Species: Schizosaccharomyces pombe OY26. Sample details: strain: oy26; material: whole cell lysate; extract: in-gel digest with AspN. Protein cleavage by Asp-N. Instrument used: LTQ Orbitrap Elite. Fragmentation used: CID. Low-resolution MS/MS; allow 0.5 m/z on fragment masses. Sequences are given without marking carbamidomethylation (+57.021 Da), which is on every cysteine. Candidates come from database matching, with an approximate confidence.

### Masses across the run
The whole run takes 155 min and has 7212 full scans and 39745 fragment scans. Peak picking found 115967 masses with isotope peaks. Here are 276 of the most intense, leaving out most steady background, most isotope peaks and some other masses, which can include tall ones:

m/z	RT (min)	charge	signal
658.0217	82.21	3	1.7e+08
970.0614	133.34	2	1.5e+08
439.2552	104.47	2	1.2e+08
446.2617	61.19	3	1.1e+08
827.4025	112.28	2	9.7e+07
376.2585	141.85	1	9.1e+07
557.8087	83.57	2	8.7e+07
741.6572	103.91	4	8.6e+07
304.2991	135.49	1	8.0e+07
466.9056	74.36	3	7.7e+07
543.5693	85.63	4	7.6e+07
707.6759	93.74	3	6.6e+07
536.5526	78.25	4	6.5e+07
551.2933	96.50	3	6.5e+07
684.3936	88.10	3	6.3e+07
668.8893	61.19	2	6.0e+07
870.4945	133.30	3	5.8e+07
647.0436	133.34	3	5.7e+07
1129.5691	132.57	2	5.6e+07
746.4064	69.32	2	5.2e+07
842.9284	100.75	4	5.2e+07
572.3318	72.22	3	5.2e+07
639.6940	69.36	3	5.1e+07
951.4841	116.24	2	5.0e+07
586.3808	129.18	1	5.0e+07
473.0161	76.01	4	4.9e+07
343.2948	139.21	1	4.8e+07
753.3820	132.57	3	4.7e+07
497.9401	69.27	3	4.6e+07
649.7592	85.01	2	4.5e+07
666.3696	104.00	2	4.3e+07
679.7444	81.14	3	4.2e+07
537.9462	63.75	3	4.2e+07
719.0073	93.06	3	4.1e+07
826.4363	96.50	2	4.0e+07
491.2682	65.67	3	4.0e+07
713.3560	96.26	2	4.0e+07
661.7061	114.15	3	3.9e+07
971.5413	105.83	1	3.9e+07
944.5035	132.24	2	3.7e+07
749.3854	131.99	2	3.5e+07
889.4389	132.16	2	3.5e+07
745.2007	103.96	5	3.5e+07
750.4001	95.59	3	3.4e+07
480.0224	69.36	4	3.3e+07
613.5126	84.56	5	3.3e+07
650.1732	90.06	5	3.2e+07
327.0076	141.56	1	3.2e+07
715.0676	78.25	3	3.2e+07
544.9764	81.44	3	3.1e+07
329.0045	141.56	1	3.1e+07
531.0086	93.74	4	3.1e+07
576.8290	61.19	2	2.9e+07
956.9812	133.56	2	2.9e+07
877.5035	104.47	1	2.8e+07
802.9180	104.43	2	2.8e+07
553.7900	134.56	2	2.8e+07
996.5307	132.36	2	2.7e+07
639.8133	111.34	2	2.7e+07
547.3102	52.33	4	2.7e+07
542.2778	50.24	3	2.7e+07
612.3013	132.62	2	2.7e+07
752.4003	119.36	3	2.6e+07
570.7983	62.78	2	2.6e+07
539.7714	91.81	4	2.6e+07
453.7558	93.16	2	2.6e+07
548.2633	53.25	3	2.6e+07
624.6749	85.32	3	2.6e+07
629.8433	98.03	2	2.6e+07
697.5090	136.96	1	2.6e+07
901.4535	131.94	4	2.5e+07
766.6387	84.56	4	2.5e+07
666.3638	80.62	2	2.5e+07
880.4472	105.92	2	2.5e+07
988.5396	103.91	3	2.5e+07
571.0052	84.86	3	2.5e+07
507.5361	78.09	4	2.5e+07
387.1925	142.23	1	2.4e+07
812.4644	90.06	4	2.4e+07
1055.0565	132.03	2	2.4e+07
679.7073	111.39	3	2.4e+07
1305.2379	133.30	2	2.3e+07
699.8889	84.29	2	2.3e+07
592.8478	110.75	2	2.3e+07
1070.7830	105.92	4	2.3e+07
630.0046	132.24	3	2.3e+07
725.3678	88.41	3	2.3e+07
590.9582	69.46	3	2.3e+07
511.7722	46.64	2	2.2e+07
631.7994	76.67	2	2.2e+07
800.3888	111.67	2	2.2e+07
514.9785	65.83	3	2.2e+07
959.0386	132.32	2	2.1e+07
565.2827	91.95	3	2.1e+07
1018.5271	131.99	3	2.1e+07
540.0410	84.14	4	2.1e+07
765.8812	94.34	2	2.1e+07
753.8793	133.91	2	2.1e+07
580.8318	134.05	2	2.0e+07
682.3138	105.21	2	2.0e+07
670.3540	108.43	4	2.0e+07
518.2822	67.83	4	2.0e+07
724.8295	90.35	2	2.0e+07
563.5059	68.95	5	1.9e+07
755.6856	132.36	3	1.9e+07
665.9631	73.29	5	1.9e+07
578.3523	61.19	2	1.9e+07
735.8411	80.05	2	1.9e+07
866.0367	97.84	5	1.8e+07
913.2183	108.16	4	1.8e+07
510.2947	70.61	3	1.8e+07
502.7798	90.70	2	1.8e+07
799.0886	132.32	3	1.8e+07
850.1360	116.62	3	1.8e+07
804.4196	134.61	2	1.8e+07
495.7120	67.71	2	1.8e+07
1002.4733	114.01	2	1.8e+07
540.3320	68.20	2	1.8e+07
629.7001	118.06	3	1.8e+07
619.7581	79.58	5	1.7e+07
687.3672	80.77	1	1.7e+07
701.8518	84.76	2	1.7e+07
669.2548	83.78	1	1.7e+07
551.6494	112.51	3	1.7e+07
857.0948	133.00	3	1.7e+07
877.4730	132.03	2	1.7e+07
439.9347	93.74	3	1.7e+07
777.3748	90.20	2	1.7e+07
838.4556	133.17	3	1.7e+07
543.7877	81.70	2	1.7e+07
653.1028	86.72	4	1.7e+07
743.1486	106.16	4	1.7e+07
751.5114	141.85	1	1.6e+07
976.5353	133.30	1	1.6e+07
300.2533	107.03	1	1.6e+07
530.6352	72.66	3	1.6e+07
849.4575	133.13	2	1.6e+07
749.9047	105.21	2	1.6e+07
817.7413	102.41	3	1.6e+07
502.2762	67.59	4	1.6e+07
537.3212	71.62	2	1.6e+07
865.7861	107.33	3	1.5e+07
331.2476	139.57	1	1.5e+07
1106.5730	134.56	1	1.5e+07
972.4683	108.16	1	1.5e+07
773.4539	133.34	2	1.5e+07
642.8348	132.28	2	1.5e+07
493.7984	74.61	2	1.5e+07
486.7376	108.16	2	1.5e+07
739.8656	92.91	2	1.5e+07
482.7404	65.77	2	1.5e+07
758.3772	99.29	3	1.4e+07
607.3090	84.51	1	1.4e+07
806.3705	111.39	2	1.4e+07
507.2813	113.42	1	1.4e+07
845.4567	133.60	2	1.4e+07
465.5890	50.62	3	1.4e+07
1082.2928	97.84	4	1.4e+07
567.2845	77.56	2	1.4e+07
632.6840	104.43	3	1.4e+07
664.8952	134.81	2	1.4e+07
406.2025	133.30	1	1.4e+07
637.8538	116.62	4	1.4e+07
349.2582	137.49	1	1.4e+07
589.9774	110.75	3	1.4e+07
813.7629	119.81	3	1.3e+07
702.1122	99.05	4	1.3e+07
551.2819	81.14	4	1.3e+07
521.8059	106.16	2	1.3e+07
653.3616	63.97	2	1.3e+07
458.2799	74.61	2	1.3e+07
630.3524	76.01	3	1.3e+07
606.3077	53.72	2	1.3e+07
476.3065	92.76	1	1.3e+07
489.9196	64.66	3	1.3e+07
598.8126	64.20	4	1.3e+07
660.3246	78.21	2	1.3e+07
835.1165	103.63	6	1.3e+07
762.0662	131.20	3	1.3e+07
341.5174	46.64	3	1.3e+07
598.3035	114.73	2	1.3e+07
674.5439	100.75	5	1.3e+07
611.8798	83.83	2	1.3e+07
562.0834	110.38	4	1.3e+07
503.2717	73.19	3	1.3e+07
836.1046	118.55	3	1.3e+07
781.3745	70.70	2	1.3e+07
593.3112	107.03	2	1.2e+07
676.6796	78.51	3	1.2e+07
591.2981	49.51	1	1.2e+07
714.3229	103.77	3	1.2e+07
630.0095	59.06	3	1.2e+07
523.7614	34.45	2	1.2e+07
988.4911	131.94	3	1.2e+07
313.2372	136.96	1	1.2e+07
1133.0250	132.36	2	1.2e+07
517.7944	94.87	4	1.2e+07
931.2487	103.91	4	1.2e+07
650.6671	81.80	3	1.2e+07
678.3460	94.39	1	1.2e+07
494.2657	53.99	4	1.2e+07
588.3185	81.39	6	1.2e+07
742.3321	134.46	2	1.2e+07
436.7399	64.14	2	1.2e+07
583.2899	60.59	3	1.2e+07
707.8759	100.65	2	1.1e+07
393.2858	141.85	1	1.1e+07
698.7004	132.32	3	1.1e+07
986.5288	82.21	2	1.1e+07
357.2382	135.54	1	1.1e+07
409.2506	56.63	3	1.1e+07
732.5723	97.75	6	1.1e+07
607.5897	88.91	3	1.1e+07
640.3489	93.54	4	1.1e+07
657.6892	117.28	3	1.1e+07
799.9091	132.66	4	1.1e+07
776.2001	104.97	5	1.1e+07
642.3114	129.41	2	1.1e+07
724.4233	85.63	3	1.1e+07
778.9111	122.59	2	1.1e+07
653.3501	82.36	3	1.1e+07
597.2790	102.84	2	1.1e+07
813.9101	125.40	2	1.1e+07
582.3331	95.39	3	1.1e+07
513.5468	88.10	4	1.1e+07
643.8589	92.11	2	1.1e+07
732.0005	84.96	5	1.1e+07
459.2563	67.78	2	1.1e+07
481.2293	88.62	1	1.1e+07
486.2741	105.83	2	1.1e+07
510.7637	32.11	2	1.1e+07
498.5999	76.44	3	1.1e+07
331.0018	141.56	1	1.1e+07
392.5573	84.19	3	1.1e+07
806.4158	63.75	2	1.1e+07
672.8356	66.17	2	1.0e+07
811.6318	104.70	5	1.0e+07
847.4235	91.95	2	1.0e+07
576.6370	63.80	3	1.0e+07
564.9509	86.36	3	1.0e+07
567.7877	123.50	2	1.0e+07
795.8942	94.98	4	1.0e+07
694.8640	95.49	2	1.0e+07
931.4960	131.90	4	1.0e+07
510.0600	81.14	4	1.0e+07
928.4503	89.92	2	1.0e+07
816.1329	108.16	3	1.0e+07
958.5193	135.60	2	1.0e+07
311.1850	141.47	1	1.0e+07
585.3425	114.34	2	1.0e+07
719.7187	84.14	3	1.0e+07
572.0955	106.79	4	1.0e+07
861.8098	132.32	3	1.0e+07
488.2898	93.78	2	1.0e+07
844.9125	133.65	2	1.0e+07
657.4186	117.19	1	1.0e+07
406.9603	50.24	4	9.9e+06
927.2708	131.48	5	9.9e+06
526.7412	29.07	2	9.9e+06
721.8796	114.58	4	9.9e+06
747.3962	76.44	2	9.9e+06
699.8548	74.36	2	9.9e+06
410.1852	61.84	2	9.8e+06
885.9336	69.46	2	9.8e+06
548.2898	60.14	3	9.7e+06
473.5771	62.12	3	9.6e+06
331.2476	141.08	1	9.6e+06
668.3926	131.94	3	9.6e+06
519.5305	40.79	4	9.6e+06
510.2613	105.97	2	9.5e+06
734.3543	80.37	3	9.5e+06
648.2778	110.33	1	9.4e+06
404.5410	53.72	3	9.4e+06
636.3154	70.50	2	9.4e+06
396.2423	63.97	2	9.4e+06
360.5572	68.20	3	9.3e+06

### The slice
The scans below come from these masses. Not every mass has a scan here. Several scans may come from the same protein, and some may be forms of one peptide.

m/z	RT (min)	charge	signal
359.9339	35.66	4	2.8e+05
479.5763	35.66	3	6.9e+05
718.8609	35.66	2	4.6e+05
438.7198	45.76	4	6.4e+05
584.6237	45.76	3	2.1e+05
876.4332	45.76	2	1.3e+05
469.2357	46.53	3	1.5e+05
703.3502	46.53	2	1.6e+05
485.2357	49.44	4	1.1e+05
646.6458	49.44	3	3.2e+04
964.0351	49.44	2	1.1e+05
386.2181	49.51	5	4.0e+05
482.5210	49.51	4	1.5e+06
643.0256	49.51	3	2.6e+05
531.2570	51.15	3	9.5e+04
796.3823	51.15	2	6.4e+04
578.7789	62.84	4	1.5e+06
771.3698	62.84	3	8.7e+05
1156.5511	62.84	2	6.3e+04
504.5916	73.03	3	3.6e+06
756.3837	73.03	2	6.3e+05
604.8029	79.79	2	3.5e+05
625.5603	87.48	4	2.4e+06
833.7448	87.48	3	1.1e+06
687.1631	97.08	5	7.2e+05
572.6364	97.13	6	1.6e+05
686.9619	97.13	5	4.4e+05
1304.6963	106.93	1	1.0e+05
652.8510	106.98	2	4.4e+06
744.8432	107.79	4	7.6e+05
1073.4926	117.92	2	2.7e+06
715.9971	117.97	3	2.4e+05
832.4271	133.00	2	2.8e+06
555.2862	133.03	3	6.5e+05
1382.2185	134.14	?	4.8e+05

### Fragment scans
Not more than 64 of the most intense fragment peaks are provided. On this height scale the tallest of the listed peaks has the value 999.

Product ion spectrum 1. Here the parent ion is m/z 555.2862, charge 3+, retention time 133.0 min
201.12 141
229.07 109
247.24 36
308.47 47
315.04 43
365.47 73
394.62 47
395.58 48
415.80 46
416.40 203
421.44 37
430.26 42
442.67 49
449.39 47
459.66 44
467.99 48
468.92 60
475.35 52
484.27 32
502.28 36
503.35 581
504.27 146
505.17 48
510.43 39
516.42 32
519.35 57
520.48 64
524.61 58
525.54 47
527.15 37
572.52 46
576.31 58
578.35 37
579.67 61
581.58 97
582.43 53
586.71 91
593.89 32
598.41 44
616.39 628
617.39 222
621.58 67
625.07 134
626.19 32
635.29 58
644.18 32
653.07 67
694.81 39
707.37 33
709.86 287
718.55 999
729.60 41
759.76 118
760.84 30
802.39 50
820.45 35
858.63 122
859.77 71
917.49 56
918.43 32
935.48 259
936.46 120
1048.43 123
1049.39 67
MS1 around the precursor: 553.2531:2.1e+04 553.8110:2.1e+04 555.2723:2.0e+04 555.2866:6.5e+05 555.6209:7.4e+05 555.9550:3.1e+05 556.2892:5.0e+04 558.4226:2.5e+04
Peak identities:
y13^2+: 718.55
y6: 616.39
y5: 503.35
b8: 935.48
y6 isotope: 617.39
y4: 416.40
y5 isotope: 504.27
a2: 201.12
b11^2+: 625.07
b9: 1048.43
y8: 858.63
b8 isotope: 936.46
b14^2+: 759.76
b2: 229.07
b10^2+: 581.58
y11-H2O^2+ or y11-NH3^2+: 586.71
y7^2+: 365.47
y8 isotope: 859.77
b9 isotope: 1049.39
y12^2+: 653.07
b5: 576.31
b4: 475.35
y6-H2O: 598.41
y7: 729.60
Candidate peptides:
1. DLMDTTEELLSGLVK (0.99)

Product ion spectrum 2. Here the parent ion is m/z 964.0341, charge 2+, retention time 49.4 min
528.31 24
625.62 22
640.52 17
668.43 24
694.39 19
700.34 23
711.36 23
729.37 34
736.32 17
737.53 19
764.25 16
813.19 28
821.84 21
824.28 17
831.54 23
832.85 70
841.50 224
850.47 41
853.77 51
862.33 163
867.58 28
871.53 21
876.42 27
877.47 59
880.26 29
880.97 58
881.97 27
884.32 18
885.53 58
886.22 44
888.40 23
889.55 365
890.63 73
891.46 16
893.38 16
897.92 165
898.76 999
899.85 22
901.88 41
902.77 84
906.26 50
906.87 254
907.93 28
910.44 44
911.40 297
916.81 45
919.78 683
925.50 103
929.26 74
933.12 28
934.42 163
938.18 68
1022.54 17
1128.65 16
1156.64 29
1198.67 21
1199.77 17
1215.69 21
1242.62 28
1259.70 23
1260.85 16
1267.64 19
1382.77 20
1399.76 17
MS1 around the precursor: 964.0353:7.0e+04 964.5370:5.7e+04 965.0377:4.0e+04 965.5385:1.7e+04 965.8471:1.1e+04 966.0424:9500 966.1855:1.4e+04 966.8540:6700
Peak identities:
b17^2+: 919.78
y17^2+: 906.87
y17-H2O^2+ or y17-NH3^2+: 897.92
y9-NH3: 925.50
y8: 885.53
y7: 729.37
y8-H2O: 867.58
y12-NH3: 1242.62
y5: 528.31
b6: 668.43
b8: 888.40
y7-H2O: 711.36
y12: 1259.70
b8-NH3: 871.53
b11: 1198.67
b13-NH3: 1382.77
b11 isotope: 1199.77
b13: 1399.76
y12 isotope: 1260.85
Candidate peptides:
1. DIIGIRGYPGRSNPKGRA (0.99)

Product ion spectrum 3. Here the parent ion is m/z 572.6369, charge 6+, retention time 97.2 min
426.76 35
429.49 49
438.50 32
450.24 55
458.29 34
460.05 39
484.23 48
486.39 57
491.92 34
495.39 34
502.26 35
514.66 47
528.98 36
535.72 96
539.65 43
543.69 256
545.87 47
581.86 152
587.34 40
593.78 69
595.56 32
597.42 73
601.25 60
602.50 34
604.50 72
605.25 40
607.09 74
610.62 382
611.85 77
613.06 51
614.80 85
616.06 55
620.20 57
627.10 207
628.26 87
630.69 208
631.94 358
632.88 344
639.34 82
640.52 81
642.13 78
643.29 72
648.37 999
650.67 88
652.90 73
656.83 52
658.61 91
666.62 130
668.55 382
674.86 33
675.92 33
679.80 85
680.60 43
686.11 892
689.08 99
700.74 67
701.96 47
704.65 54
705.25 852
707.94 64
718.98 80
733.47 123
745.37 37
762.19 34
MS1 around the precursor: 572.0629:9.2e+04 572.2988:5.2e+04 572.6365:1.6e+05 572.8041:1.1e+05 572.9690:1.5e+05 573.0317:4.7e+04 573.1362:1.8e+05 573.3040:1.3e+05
Peak identities:
y16^3+: 648.37
y17^3+: 686.11
y15^3+: 610.62
b12^2+: 689.08
b11^2+: 639.34
y18^3+: 718.98
b5: 502.26
Candidate peptides:
1. DGELSIFARQCVLLSPCLRMLPKEHYGLK (0.90)

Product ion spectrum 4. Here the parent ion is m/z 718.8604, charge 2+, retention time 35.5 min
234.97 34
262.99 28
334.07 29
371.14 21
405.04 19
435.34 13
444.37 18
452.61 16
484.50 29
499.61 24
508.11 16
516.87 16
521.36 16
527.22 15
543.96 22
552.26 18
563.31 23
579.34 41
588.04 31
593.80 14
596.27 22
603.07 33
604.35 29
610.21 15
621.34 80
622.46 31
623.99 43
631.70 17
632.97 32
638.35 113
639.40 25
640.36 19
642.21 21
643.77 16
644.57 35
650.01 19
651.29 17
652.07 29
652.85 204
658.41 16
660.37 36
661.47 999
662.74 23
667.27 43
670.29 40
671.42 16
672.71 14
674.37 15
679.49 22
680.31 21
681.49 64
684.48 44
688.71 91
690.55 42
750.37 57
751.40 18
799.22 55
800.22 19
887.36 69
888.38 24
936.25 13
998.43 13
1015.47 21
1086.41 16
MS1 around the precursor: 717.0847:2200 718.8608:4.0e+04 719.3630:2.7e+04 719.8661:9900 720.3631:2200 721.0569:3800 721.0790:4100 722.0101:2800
Peak identities:
y11^2+: 661.47
y5: 638.35
y5-NH3: 621.34
y7-NH3: 887.36
y6-NH3: 750.37
b7: 799.22
b6: 670.29
a2: 234.97
y5-NH3 isotope: 622.46
b3: 334.07
b2: 262.99
y5 isotope: 639.40
y7-NH3 isotope: 888.38
y8-NH3: 1015.47
y3-NH3: 371.14
a6: 642.21
b7 isotope: 800.22
y6-NH3 isotope: 751.40
b6 isotope: 671.42
Candidate peptides:
1. DFAAQHEHLRRG (0.99)

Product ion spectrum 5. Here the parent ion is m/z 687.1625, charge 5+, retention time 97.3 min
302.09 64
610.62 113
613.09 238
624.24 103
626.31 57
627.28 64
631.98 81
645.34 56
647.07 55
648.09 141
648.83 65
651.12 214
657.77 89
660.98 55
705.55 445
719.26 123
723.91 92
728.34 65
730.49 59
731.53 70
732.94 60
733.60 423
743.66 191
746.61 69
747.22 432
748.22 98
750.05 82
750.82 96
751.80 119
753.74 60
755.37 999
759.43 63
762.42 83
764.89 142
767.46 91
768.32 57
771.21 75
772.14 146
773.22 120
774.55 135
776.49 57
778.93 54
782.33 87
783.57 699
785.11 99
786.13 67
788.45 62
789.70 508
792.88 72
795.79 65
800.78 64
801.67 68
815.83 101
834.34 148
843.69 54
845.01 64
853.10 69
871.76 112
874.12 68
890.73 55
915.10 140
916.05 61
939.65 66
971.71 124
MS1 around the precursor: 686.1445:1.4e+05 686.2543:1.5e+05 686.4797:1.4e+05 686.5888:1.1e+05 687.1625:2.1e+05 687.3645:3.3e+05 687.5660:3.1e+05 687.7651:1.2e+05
Peak identities:
y15^2+: 915.10
y16^2+ or y8: 971.71
y15^3+: 610.62
y14^2+: 871.76
b7: 762.42
y6-H2O: 728.34
b3: 302.09
Candidate peptides:
1. DGELSIFARQCVLLSPCLRMLPKEHYGLK with an M+1 precursor (0.85)

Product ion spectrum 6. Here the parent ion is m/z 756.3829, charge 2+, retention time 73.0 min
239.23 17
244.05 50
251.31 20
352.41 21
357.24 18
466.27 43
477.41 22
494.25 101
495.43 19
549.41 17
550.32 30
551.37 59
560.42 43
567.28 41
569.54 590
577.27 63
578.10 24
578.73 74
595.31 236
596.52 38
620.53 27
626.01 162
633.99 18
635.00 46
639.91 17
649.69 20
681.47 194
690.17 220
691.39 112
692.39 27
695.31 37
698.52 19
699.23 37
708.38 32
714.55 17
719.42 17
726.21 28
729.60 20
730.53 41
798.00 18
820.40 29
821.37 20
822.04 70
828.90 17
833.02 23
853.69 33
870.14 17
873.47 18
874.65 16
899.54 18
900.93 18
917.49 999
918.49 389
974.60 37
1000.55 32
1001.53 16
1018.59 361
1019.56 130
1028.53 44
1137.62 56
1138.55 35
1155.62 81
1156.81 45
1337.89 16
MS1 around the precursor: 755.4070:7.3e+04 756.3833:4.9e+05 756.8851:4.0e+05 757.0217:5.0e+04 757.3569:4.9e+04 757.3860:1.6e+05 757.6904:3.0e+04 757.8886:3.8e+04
Peak identities:
y8: 917.49
y10-H2O^2+: 569.54
y8 isotope: 918.49
y9: 1018.59
b5: 595.31
y12-H2O^2+: 690.17
y11-H2O^2+: 626.01
y9 isotope: 1019.56
y6: 691.39
b4: 494.25
y10: 1155.62
b5-H2O: 577.27
y10-H2O: 1137.62
b2: 244.05
y11^2+: 635.00
y10 isotope: 1156.81
a4: 466.27
a5: 567.28
y9-H2O: 1000.55
y7: 820.40
y5: 620.53
b6: 692.39
b5-H2O isotope: 578.10
b4 isotope: 495.43
b3: 357.24
Candidate peptides:
1. DQLHTPEANAFLR (0.99)

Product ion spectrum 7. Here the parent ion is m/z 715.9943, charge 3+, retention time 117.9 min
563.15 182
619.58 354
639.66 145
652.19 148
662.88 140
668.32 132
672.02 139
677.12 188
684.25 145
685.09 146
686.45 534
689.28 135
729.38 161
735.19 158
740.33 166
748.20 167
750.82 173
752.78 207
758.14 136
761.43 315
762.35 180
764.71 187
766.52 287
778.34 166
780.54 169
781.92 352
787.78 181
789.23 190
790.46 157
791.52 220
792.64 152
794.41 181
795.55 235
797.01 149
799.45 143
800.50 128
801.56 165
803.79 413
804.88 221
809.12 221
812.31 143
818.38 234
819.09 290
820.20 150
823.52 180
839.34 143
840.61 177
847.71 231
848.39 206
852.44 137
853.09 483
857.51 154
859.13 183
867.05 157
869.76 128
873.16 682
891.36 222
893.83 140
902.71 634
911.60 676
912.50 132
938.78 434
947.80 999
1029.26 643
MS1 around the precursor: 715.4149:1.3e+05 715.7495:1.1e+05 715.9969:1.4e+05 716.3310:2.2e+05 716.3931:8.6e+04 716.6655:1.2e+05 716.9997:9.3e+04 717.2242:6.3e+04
Peak identities:
b16^2+: 947.80
b17^2+: 1029.26
b13^2+: 766.52
y7: 891.36
Candidate peptides:
1. DLTHNPEFTSIEFYQAYA (0.90)

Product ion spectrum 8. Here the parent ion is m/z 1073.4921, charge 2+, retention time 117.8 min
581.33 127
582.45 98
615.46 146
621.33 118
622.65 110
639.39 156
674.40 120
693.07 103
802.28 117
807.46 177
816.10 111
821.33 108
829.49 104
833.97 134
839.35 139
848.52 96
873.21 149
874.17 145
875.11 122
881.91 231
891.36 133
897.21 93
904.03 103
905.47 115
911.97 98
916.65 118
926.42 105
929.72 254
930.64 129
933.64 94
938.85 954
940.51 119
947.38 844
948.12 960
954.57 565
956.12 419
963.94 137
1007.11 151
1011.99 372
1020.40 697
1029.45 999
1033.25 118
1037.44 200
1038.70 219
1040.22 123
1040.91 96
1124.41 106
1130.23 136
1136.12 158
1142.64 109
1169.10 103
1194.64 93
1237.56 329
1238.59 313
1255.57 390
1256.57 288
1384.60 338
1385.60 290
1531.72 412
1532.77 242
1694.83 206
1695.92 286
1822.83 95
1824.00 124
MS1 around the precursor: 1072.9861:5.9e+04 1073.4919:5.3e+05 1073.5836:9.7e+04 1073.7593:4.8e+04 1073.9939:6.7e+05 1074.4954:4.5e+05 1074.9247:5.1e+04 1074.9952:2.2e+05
Peak identities:
b16^2+: 947.38
b8: 954.57
b13: 1531.72
b11: 1255.57
b12: 1384.60
b11-H2O: 1237.56
b11-H2O isotope: 1238.59
b12 isotope: 1385.60
b11 isotope: 1256.57
b13 isotope: 1532.77
b14: 1694.83
b9-H2O: 1037.44
b7: 807.46
y5: 615.46
y7: 891.36
b5: 581.33
b15 isotope: 1824.00
b10: 1142.64
b10-H2O: 1124.41
a8: 926.42
b12^2+: 693.07
b15: 1822.83
Candidate peptides:
1. DLTHNPEFTSIEFYQAYA (0.99)

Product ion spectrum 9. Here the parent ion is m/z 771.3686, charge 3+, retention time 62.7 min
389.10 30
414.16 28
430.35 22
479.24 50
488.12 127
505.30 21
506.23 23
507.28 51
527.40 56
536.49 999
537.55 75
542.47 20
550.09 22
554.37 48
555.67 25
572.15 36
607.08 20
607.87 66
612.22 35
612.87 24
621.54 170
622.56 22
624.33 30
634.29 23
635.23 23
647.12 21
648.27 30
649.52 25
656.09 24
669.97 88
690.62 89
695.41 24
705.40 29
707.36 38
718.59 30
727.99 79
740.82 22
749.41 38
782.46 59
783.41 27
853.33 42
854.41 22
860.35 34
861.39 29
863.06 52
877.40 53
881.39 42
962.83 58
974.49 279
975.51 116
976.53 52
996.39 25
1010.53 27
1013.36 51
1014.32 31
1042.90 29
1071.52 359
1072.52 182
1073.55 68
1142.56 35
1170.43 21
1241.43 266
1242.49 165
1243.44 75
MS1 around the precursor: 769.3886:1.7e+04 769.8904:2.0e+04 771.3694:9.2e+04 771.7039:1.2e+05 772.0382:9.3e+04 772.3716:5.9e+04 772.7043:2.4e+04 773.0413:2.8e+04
Peak identities:
y9^2+: 536.49
y9: 1071.52
y8: 974.49
b11: 1241.43
y9 isotope: 1072.52
b11^2+: 621.54
b11 isotope: 1242.49
y4 or y8^2+: 488.12
y8 isotope: 975.51
b12^2+: 669.97
y7: 877.40
y15^2+: 863.06
b8: 881.39
y6: 749.41
y10: 1142.56
y7-NH3: 860.35
y5: 648.27
b3: 389.10
b9: 1010.53
b10: 1170.43
Candidate peptides:
1. DLCAKHGVECAPPQTCSRLL (0.99)

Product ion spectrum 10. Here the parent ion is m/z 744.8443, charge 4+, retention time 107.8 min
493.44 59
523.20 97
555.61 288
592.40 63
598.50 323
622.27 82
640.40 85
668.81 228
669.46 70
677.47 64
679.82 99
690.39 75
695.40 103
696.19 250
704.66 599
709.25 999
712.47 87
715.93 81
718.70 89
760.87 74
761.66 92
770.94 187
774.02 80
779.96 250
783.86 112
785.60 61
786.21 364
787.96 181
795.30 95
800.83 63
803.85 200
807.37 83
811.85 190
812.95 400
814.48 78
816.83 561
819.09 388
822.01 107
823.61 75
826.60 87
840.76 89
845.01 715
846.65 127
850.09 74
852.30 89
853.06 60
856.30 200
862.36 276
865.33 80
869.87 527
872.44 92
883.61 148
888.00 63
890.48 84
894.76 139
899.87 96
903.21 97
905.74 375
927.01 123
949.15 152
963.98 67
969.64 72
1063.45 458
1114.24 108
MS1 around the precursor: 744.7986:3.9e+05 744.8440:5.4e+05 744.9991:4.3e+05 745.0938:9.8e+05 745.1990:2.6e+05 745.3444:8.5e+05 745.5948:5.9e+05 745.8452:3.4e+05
Peak identities:
y20^3+: 709.25
y14^2+: 704.66
b20^2+ or y20^2+: 1063.45
y23^3+: 819.09
y25^3+: 905.74
y13^2+: 668.81
y17^2+: 883.61
b4: 523.20
b7: 852.30
y16^2+: 826.60
y12^2+: 640.40
b5: 622.27
y15^2+: 760.87
b18^2+: 963.98
Candidate peptides:
1. DFMEVETPMMNMIAGGATAKPFVTHHN (0.99)

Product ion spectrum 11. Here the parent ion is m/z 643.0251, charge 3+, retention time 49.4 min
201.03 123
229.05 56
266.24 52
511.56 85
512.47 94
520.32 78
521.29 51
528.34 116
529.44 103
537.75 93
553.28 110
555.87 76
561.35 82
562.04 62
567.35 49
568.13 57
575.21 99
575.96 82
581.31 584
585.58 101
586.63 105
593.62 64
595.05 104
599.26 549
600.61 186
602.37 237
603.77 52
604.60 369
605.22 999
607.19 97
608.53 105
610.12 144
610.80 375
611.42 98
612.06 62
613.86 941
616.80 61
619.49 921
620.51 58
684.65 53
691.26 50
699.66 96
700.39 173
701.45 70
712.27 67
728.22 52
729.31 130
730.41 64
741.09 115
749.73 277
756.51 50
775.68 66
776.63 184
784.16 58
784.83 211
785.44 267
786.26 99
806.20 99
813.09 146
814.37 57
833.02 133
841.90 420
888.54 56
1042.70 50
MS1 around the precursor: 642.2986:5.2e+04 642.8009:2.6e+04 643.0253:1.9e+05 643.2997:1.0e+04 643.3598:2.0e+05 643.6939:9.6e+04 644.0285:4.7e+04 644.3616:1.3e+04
The same neutral mass as scan 2, in a different charge state and at about the same time. Recurring here: that scan's b8, y5 and y7.
Peak identities:
b16^2+: 841.90
y17^3+: 604.60
b13^2+: 700.39
b15^2+: 813.09
y7: 729.31
a2: 201.03
y5: 528.34
b5: 512.47
y10^2+: 520.32
y7 isotope: 730.41
b8: 888.54
b10: 1042.70
Candidate peptides:
1. DIIGIRGYPGRSNPKGRA (0.90)

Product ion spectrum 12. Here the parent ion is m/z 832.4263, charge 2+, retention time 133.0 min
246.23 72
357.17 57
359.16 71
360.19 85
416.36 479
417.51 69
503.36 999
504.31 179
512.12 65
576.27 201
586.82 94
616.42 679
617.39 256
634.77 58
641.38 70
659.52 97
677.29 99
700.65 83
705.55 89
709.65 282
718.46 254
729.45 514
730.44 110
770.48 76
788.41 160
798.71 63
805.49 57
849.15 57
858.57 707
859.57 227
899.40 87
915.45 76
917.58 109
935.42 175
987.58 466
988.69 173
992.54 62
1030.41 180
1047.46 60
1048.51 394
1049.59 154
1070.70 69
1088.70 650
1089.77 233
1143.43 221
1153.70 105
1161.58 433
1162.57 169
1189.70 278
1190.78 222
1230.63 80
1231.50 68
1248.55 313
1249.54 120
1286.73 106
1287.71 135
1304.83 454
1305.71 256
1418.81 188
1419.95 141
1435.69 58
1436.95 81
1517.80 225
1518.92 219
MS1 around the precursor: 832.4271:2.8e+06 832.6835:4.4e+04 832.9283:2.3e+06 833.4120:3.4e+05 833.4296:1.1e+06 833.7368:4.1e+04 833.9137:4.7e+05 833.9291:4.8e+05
Same neutral mass as scan 1, in a different charge state and at about the same time. Recurring here: that scan's b8, b9, y4, y5, y6, y7, y8 and y13^2+.
Peak identities:
y5: 503.36
y8: 858.57
y6: 616.42
y10: 1088.70
y7: 729.45
y4: 416.36
y9: 987.58
y12: 1304.83
b10: 1161.58
b9: 1048.51
b11: 1248.55
y13-H2O^2+: 709.65
y11: 1189.70
y6 isotope: 617.39
y13^2+: 718.46
y10 isotope: 1089.77
y8 isotope: 859.57
b14: 1517.80
y11 isotope: 1190.78
b14 isotope: 1518.92
b5: 576.27
b13: 1418.81
b9-H2O: 1030.41
y5 isotope: 504.31
b8: 935.42
y9 isotope: 988.69
b10 isotope: 1162.57
b7-H2O: 788.41
b9 isotope: 1049.59
b13 isotope: 1419.95
y12-NH3 or b12-H2O: 1287.71
b11 isotope: 1249.54
y7 isotope: 730.44
y12-H2O: 1286.73
b6: 677.29
b3: 360.19
b11-H2O: 1230.63
y2: 246.23
y10-H2O: 1070.70
y4 isotope: 417.51
b11-H2O isotope: 1231.50
y13: 1435.69
Candidate peptides:
1. DLMDTTEELLSGLVK (0.99)

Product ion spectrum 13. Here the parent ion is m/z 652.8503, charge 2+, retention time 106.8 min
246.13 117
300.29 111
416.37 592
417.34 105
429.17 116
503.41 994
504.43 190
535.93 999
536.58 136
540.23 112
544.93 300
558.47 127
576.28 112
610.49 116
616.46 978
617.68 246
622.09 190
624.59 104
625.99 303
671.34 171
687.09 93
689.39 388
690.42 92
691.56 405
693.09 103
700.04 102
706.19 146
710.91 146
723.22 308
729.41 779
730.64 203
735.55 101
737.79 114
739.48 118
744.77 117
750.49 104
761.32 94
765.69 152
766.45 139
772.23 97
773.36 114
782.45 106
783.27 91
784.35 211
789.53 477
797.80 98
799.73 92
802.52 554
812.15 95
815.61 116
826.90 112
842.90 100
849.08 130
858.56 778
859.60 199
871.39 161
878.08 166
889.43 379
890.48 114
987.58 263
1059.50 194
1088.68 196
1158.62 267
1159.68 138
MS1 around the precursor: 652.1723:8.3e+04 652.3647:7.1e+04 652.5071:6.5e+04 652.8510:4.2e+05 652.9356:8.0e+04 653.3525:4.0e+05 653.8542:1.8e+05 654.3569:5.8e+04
Against scan 1, the neutral mass is about 359.15 Da lighter. The peaks in common include that scan's y4, y5, y6, y7 and y8. Moved by the same mass: that scan's b8 to 576.28 (b5 here), b9 to 689.39 (b6 here).
Peak identities:
y5: 503.41
y6: 616.46
y7: 729.41
y8: 858.56
y4: 416.37
b7: 802.52
b6: 689.39
b8: 889.43
y10^2+: 544.93
b11: 1158.62
y9: 987.58
b7-H2O: 784.35
y8 isotope: 859.60
y10: 1088.68
b10: 1059.50
y5 isotope: 504.43
b6-H2O: 671.34
b8-H2O: 871.39
b11 isotope: 1159.68
y2: 246.13
b4-H2O: 429.17
b8 isotope: 890.48
b5: 576.28
y4 isotope: 417.34
b6 isotope: 690.42
Candidate peptides:
1. DTTEELLSGLVK (0.99)

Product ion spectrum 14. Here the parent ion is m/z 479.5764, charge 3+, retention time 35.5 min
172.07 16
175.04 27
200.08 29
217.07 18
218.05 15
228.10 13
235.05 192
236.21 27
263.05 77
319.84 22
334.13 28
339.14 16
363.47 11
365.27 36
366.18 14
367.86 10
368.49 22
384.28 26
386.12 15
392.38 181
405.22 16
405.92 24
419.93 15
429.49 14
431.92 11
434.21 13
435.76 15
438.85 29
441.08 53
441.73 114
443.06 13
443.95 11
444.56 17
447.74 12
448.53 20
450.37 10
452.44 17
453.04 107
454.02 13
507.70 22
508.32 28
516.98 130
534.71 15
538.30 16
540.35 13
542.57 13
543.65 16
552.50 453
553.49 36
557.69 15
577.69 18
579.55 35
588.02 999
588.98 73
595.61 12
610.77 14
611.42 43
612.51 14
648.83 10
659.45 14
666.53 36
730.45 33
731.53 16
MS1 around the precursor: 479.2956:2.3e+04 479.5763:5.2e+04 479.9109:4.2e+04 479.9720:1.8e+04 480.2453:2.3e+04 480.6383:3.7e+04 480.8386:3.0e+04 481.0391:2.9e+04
Peak identities:
y10^2+: 588.02
y9^2+: 552.50
a2: 235.05
y10^3+: 392.38
y8^2+: 516.98
y11^3+: 441.73
y7^2+: 453.04
b2: 263.05
b3: 334.13
y6^2+: 384.28
y5^2+: 319.84
Candidate peptides:
1. DFAAQHEHLRRG (0.99)

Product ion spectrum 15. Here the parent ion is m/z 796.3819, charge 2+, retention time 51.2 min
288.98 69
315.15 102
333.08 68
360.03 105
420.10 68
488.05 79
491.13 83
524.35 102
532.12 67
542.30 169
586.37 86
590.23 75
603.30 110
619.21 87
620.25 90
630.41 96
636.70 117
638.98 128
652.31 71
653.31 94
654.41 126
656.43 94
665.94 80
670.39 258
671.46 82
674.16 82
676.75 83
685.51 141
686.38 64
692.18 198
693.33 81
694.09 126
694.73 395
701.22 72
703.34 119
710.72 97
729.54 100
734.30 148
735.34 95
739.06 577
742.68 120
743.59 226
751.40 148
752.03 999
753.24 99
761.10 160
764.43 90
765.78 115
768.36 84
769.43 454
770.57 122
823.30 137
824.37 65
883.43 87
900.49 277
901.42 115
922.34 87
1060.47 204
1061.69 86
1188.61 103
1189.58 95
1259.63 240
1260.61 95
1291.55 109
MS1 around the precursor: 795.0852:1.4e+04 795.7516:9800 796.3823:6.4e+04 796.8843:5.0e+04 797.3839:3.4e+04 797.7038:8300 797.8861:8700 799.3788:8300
Peak identities:
b13^2+: 752.03
y13^2+: 739.06
b7: 769.43
b12^2+: 694.73
b8: 900.49
b6: 670.39
b11: 1259.63
b9: 1060.47
y6: 692.18
b5: 542.30
b7-H2O: 751.40
y7: 823.30
b7 isotope: 770.57
b8 isotope: 901.42
y11: 1291.55
b10: 1188.61
y3-H2O: 315.15
b5-H2O: 524.35
b11^2+: 630.41
b10 isotope: 1189.58
b11 isotope: 1260.61
b6-NH3: 653.31
y8: 922.34
b8-NH3: 883.43
b6 isotope: 671.46
y6 isotope: 693.33
b6-H2O: 652.31
y3: 333.08
y5: 532.12
y7 isotope: 824.37
Candidate peptides:
1. DGKKLQVMCQAQDA (0.99)

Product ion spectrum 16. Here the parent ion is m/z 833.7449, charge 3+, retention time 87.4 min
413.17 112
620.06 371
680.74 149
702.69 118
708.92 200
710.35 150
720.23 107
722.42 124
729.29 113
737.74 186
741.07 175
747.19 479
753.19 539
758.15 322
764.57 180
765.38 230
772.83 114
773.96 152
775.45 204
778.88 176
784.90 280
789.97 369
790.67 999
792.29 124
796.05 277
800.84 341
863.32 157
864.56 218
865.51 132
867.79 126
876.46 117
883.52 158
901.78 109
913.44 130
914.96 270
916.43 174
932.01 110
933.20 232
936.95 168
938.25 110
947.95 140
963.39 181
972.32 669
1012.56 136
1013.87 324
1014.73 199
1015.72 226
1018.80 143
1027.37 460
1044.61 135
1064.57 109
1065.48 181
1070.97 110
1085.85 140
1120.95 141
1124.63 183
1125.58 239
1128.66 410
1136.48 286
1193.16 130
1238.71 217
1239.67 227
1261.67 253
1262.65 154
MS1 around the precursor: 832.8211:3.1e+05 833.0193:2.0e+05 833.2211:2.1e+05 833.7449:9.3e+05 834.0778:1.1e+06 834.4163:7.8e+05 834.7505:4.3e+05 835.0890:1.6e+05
Peak identities:
b20^3+: 747.19
b19^2+: 1027.37
y11^2+: 620.06
y17^2+: 1013.87
y20^3+: 758.15
y20^2+: 1136.48
b11: 1261.67
b7: 765.38
b8: 864.56
y11: 1238.71
b10: 1124.63
b18^2+: 963.39
b11 isotope: 1262.65
y19^2+: 1085.85
y9: 1012.56
b8 isotope: 865.51
y6: 729.29
y16^2+: 932.01
Candidate peptides:
1. DLTGSYKVPYHPEGPEGPKWEL (0.99)

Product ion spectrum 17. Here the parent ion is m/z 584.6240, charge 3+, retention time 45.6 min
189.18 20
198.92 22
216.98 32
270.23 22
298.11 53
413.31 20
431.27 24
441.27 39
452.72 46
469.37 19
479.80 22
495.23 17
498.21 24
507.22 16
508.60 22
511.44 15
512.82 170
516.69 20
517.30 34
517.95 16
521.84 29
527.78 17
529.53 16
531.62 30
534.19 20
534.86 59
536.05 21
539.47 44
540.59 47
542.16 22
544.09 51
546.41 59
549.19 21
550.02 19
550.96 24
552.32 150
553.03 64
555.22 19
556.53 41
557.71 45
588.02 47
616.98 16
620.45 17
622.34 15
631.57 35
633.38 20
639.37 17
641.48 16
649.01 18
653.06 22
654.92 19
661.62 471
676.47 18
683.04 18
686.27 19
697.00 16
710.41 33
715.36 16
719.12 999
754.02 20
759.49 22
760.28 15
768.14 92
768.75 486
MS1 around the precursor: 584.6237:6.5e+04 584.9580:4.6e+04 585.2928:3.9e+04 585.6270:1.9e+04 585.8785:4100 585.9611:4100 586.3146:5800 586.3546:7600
Relative to scan 14, the neutral mass is about 315.14 Da heavier. Shared peaks include scan 14's y7^2+, y9^2+ and y10^2+.
Peak identities:
y12^2+: 719.12
y13^2+: 768.75
y11^2+: 661.62
y13^3+: 512.82
y9^2+: 552.32
b3-H2O: 298.11
y10^2+: 588.02
y7^2+: 452.72
b10^2+: 557.71
b2: 216.98
b4: 431.27
a2: 189.18
Candidate peptides:
1. DTVDFAAQHEHLRRG (0.99)

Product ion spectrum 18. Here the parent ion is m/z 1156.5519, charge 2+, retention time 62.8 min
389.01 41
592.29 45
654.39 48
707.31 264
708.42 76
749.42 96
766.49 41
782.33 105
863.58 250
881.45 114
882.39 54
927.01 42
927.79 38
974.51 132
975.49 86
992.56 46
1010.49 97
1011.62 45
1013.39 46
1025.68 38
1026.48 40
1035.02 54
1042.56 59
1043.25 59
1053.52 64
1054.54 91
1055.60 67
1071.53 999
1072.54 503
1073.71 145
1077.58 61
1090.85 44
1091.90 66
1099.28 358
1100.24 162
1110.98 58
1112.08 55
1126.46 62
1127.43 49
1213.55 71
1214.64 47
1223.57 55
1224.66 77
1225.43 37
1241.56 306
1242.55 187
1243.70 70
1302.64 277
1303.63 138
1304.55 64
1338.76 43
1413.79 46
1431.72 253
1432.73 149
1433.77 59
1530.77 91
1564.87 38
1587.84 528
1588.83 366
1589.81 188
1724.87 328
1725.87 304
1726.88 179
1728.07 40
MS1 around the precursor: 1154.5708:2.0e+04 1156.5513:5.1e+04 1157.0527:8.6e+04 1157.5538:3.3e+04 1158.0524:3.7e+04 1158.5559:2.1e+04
The same neutral mass as scan 9, in a different charge state and at about the same time. The peaks in common include that scan's b8, b9, b11, y6, y8 and y9.
Peak identities:
y9: 1071.53
y14: 1587.84
y9 isotope: 1072.54
y14 isotope: 1588.83
y19^2+: 1099.28
y15: 1724.87
b11: 1241.56
y15 isotope: 1725.87
y11: 1302.64
b6-H2O: 707.31
y12: 1431.72
b11 isotope: 1242.55
y12 isotope: 1432.73
y11 isotope: 1303.63
y8: 974.51
b8: 881.45
b7: 782.33
b9: 1010.49
y6: 749.42
y9-NH3: 1054.54
y13: 1530.77
y8 isotope: 975.49
b11-NH3: 1224.66
a11: 1213.55
y9-NH3 isotope: 1055.60
y9-H2O: 1053.52
y18^2+: 1042.56
b11-H2O: 1223.57
b8 isotope: 882.39
b9-H2O: 992.56
y12-H2O: 1413.79
b9 isotope: 1011.62
y16^2+: 927.01
Candidate peptides:
1. DLCAKHGVECAPPQTCSRLL (0.99)

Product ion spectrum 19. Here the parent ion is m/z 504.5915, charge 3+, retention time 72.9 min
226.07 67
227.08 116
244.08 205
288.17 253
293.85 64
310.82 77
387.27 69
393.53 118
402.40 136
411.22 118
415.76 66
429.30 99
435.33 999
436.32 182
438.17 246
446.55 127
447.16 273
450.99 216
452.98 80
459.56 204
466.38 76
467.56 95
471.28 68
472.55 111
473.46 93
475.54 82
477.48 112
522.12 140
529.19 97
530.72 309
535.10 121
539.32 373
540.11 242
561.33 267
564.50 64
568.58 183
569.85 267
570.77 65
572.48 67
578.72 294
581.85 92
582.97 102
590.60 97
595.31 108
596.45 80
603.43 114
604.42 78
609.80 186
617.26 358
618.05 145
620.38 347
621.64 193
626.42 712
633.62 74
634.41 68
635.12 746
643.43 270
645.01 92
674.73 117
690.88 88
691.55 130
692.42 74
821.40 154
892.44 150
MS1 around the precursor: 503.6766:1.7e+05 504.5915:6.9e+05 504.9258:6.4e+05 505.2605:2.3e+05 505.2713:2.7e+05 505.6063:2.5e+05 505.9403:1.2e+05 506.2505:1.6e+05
The same neutral mass as scan 6, in a different charge state and at about the same time. Recurring here: that scan's b2, b5, y5, y6 and y11^2+.
Peak identities:
y3: 435.33
y11^2+: 635.12
b10^2+: 539.32
y5: 620.38
b10-H2O^2+ or b10-NH3^2+: 530.72
y2: 288.17
b2: 244.08
y8^2+: 459.56
y3 isotope: 436.32
b7: 821.40
b8: 892.44
y6: 691.55
b7^2+ or y7^2+: 411.22
b2-NH3: 227.08
b5: 595.31
y5^2+: 310.82
b2-H2O: 226.07
Candidate peptides:
1. DQLHTPEANAFLR (0.99)

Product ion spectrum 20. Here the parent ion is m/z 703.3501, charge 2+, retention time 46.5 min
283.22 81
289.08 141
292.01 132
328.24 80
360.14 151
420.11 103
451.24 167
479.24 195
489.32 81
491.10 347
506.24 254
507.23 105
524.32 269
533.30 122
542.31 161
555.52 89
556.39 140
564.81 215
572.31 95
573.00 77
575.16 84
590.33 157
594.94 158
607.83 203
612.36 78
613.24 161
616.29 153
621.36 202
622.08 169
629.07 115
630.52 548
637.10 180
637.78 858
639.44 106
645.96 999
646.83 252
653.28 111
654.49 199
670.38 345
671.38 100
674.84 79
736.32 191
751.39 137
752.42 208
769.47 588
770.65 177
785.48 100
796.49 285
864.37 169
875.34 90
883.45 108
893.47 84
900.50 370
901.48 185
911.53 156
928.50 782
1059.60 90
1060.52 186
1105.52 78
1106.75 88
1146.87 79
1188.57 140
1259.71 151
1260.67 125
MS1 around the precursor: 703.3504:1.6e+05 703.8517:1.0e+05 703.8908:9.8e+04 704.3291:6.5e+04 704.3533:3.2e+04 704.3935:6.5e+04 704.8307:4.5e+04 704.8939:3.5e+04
Compared with scan 15, this peptide measures about 186.06 Da lighter. The peaks in common include scan 15's b5, b6, b7, b8, b9, b10, b11 and b11^2+. Moved by the same mass, divided by the ion's charge: that scan's y6 to 506.24 (y4 here), y7 to 637.10 (y5 here), y8 to 736.32 (y6 here), y11 to 1105.52 (y9 here), y13^2+ to 645.96 (y11^2+ here).
Peak identities:
y11^2+: 645.96
b7: 769.47
b11^2+: 630.52
b8: 900.50
b6: 670.38
b5-H2O: 524.32
y4: 506.24
b7-NH3: 752.42
y6: 736.32
b9: 1060.52
b8 isotope: 901.48
y5: 637.10
b7 isotope: 770.65
y7: 864.37
b5: 542.31
b10^2+: 594.94
b11: 1259.71
b10: 1188.57
b7-H2O: 751.39
b11 isotope: 1260.67
b6-NH3: 653.28
b8-NH3: 883.45
y4 isotope: 507.23
b6 isotope: 671.38
b3-H2O: 283.22
y3-H2O: 328.24
y9: 1105.52
Candidate peptides:
1. DGKKLQVMCQAQ (0.99)

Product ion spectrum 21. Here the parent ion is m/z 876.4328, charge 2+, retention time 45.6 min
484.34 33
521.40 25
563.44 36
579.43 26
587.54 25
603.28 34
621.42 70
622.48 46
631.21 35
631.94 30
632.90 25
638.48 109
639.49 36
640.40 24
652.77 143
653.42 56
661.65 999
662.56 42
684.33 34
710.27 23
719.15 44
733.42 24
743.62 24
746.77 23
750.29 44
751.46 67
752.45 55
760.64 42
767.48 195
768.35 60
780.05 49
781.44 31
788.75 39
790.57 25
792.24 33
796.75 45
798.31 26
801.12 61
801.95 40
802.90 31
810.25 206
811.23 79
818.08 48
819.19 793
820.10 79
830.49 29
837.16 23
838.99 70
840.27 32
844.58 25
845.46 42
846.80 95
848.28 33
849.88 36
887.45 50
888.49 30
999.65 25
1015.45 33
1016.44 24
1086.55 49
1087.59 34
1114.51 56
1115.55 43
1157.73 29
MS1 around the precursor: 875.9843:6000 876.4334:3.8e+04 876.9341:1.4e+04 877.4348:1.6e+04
Compared with scan 4, the neutral mass is about 315.14 Da heavier. Recurring here: that scan's y5 and y11^2+. Moved by the same mass: scan 4's b7 to 1114.51 (b10 here).
Peak identities:
y11^2+: 661.65
y14^2+: 819.19
y14-H2O^2+: 810.25
y6: 767.48
y11-H2O^2+ or y11-NH3^2+: 652.77
y5: 638.48
y6 isotope: 768.35
b10: 1114.51
b10 isotope: 1115.55
y5 isotope: 639.49
b8: 848.28
Candidate peptides:
1. DTVDFAAQHEHLRRG (0.99)

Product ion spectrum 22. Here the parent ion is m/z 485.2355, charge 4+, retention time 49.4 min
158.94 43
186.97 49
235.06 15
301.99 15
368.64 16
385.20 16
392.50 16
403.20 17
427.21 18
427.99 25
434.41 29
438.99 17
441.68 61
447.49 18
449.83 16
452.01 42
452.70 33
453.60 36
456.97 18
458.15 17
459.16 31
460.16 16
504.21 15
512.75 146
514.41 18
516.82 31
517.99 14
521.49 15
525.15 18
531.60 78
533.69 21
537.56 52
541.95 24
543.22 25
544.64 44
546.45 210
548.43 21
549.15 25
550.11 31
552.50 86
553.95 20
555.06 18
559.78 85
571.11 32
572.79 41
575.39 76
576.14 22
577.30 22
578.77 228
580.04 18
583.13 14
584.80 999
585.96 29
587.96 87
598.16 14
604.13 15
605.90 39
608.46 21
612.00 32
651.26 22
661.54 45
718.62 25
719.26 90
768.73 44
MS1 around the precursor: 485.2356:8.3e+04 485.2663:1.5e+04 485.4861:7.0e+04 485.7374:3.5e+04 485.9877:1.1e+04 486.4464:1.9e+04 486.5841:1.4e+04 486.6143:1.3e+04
Relative to scan 17, the neutral mass is about 186.06 Da heavier. The peaks in common include that scan's y9^2+, y10^2+, y11^2+ and y13^3+.
Peak identities:
y15^3+: 584.80
y10-H2O^2+ or y15-H2O^3+: 578.77
y14^3+: 546.45
y13^3+: 512.75
b13^2+ or y12^2+: 719.26
y10^2+: 587.96
y9^2+: 552.50
b2: 186.97
y11^2+: 661.54
y8^2+: 516.82
Candidate peptides:
1. DADTVDFAAQHEHLRRG (0.99)

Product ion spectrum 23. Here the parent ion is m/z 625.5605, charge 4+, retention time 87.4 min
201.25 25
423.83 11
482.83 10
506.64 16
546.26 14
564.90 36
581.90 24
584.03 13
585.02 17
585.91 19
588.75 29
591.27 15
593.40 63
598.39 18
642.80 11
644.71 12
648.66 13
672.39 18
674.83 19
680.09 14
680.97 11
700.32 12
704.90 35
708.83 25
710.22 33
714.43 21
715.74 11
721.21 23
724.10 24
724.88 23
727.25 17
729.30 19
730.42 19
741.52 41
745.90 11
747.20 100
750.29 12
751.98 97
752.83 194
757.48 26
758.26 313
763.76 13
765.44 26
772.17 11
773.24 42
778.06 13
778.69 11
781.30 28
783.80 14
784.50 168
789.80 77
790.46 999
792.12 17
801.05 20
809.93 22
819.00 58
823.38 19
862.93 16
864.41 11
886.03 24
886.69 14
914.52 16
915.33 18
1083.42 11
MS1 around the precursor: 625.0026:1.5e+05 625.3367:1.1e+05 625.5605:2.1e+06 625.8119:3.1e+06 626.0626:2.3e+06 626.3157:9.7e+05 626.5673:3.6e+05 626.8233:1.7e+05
Peak identities:
b21^3+: 790.46
b21-NH3^3+ or b21-H2O^3+: 784.50
b20^3+ or b7-H2O: 747.20
y20-H2O^3+: 751.98
b7: 765.44
a2: 201.25
y19^3+: 724.10
b16^2+: 886.03
Candidate peptides:
1. DLTGSYKVPYHPEGPEGPKWEL (0.90)

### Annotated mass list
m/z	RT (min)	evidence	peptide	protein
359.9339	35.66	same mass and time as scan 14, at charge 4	DFAAQHEHLRRG	krs1
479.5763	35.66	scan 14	DFAAQHEHLRRG	krs1
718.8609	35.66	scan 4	DFAAQHEHLRRG	krs1
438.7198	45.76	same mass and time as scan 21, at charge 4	DTVDFAAQHEHLRRG	krs1
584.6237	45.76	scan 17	DTVDFAAQHEHLRRG	krs1
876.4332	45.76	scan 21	DTVDFAAQHEHLRRG	krs1
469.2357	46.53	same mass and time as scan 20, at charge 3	DGKKLQVMCQAQ	krs1
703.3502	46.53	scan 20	DGKKLQVMCQAQ	krs1
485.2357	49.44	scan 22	DADTVDFAAQHEHLRRG	krs1
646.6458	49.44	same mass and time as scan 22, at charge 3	DADTVDFAAQHEHLRRG	krs1
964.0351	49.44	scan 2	DIIGIRGYPGRSNPKGRA	krs1
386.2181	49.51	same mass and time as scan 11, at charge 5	DIIGIRGYPGRSNPKGRA	krs1
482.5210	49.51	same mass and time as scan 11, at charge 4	DIIGIRGYPGRSNPKGRA	krs1
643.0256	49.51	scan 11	DIIGIRGYPGRSNPKGRA	krs1
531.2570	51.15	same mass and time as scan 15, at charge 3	DGKKLQVMCQAQDA	krs1
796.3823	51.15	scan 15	DGKKLQVMCQAQDA	krs1
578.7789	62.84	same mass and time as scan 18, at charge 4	DLCAKHGVECAPPQTCSRLL	krs1
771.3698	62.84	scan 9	DLCAKHGVECAPPQTCSRLL	krs1
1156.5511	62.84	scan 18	DLCAKHGVECAPPQTCSRLL	krs1
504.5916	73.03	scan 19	DQLHTPEANAFLR	krs1
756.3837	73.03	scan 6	DQLHTPEANAFLR	krs1
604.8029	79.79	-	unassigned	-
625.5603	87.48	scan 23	DLTGSYKVPYHPEGPEGPKWEL	krs1
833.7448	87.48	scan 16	DLTGSYKVPYHPEGPEGPKWEL	krs1
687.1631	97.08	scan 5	DGELSIFARQCVLLSPCLRMLPKEHYGLK with an M+1 precursor	krs1
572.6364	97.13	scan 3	DGELSIFARQCVLLSPCLRMLPKEHYGLK	krs1
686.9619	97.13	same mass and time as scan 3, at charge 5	DGELSIFARQCVLLSPCLRMLPKEHYGLK	krs1
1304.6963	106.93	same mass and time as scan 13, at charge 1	DTTEELLSGLVK	krs1
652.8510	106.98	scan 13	DTTEELLSGLVK	krs1
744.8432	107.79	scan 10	DFMEVETPMMNMIAGGATAKPFVTHHN	krs1
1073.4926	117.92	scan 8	DLTHNPEFTSIEFYQAYA	krs1
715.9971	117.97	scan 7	DLTHNPEFTSIEFYQAYA	krs1
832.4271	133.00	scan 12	DLMDTTEELLSGLVK	krs1
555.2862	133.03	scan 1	DLMDTTEELLSGLVK	krs1
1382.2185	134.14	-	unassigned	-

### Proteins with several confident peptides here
- Scans 1, 2, 3, 4, 5, 6, 7, 8, 9, 10, 11, 12, 13, 14, 15, 16, 17, 18, 19, 20, 21, 22 and 23: 14 peptides of Lysine--tRNA ligase, cytoplasmic (krs1, Q9UUE6). These scans cover residues 150-225, 266-292, 332-349, 353-389 and 416-448 of its 591 residues.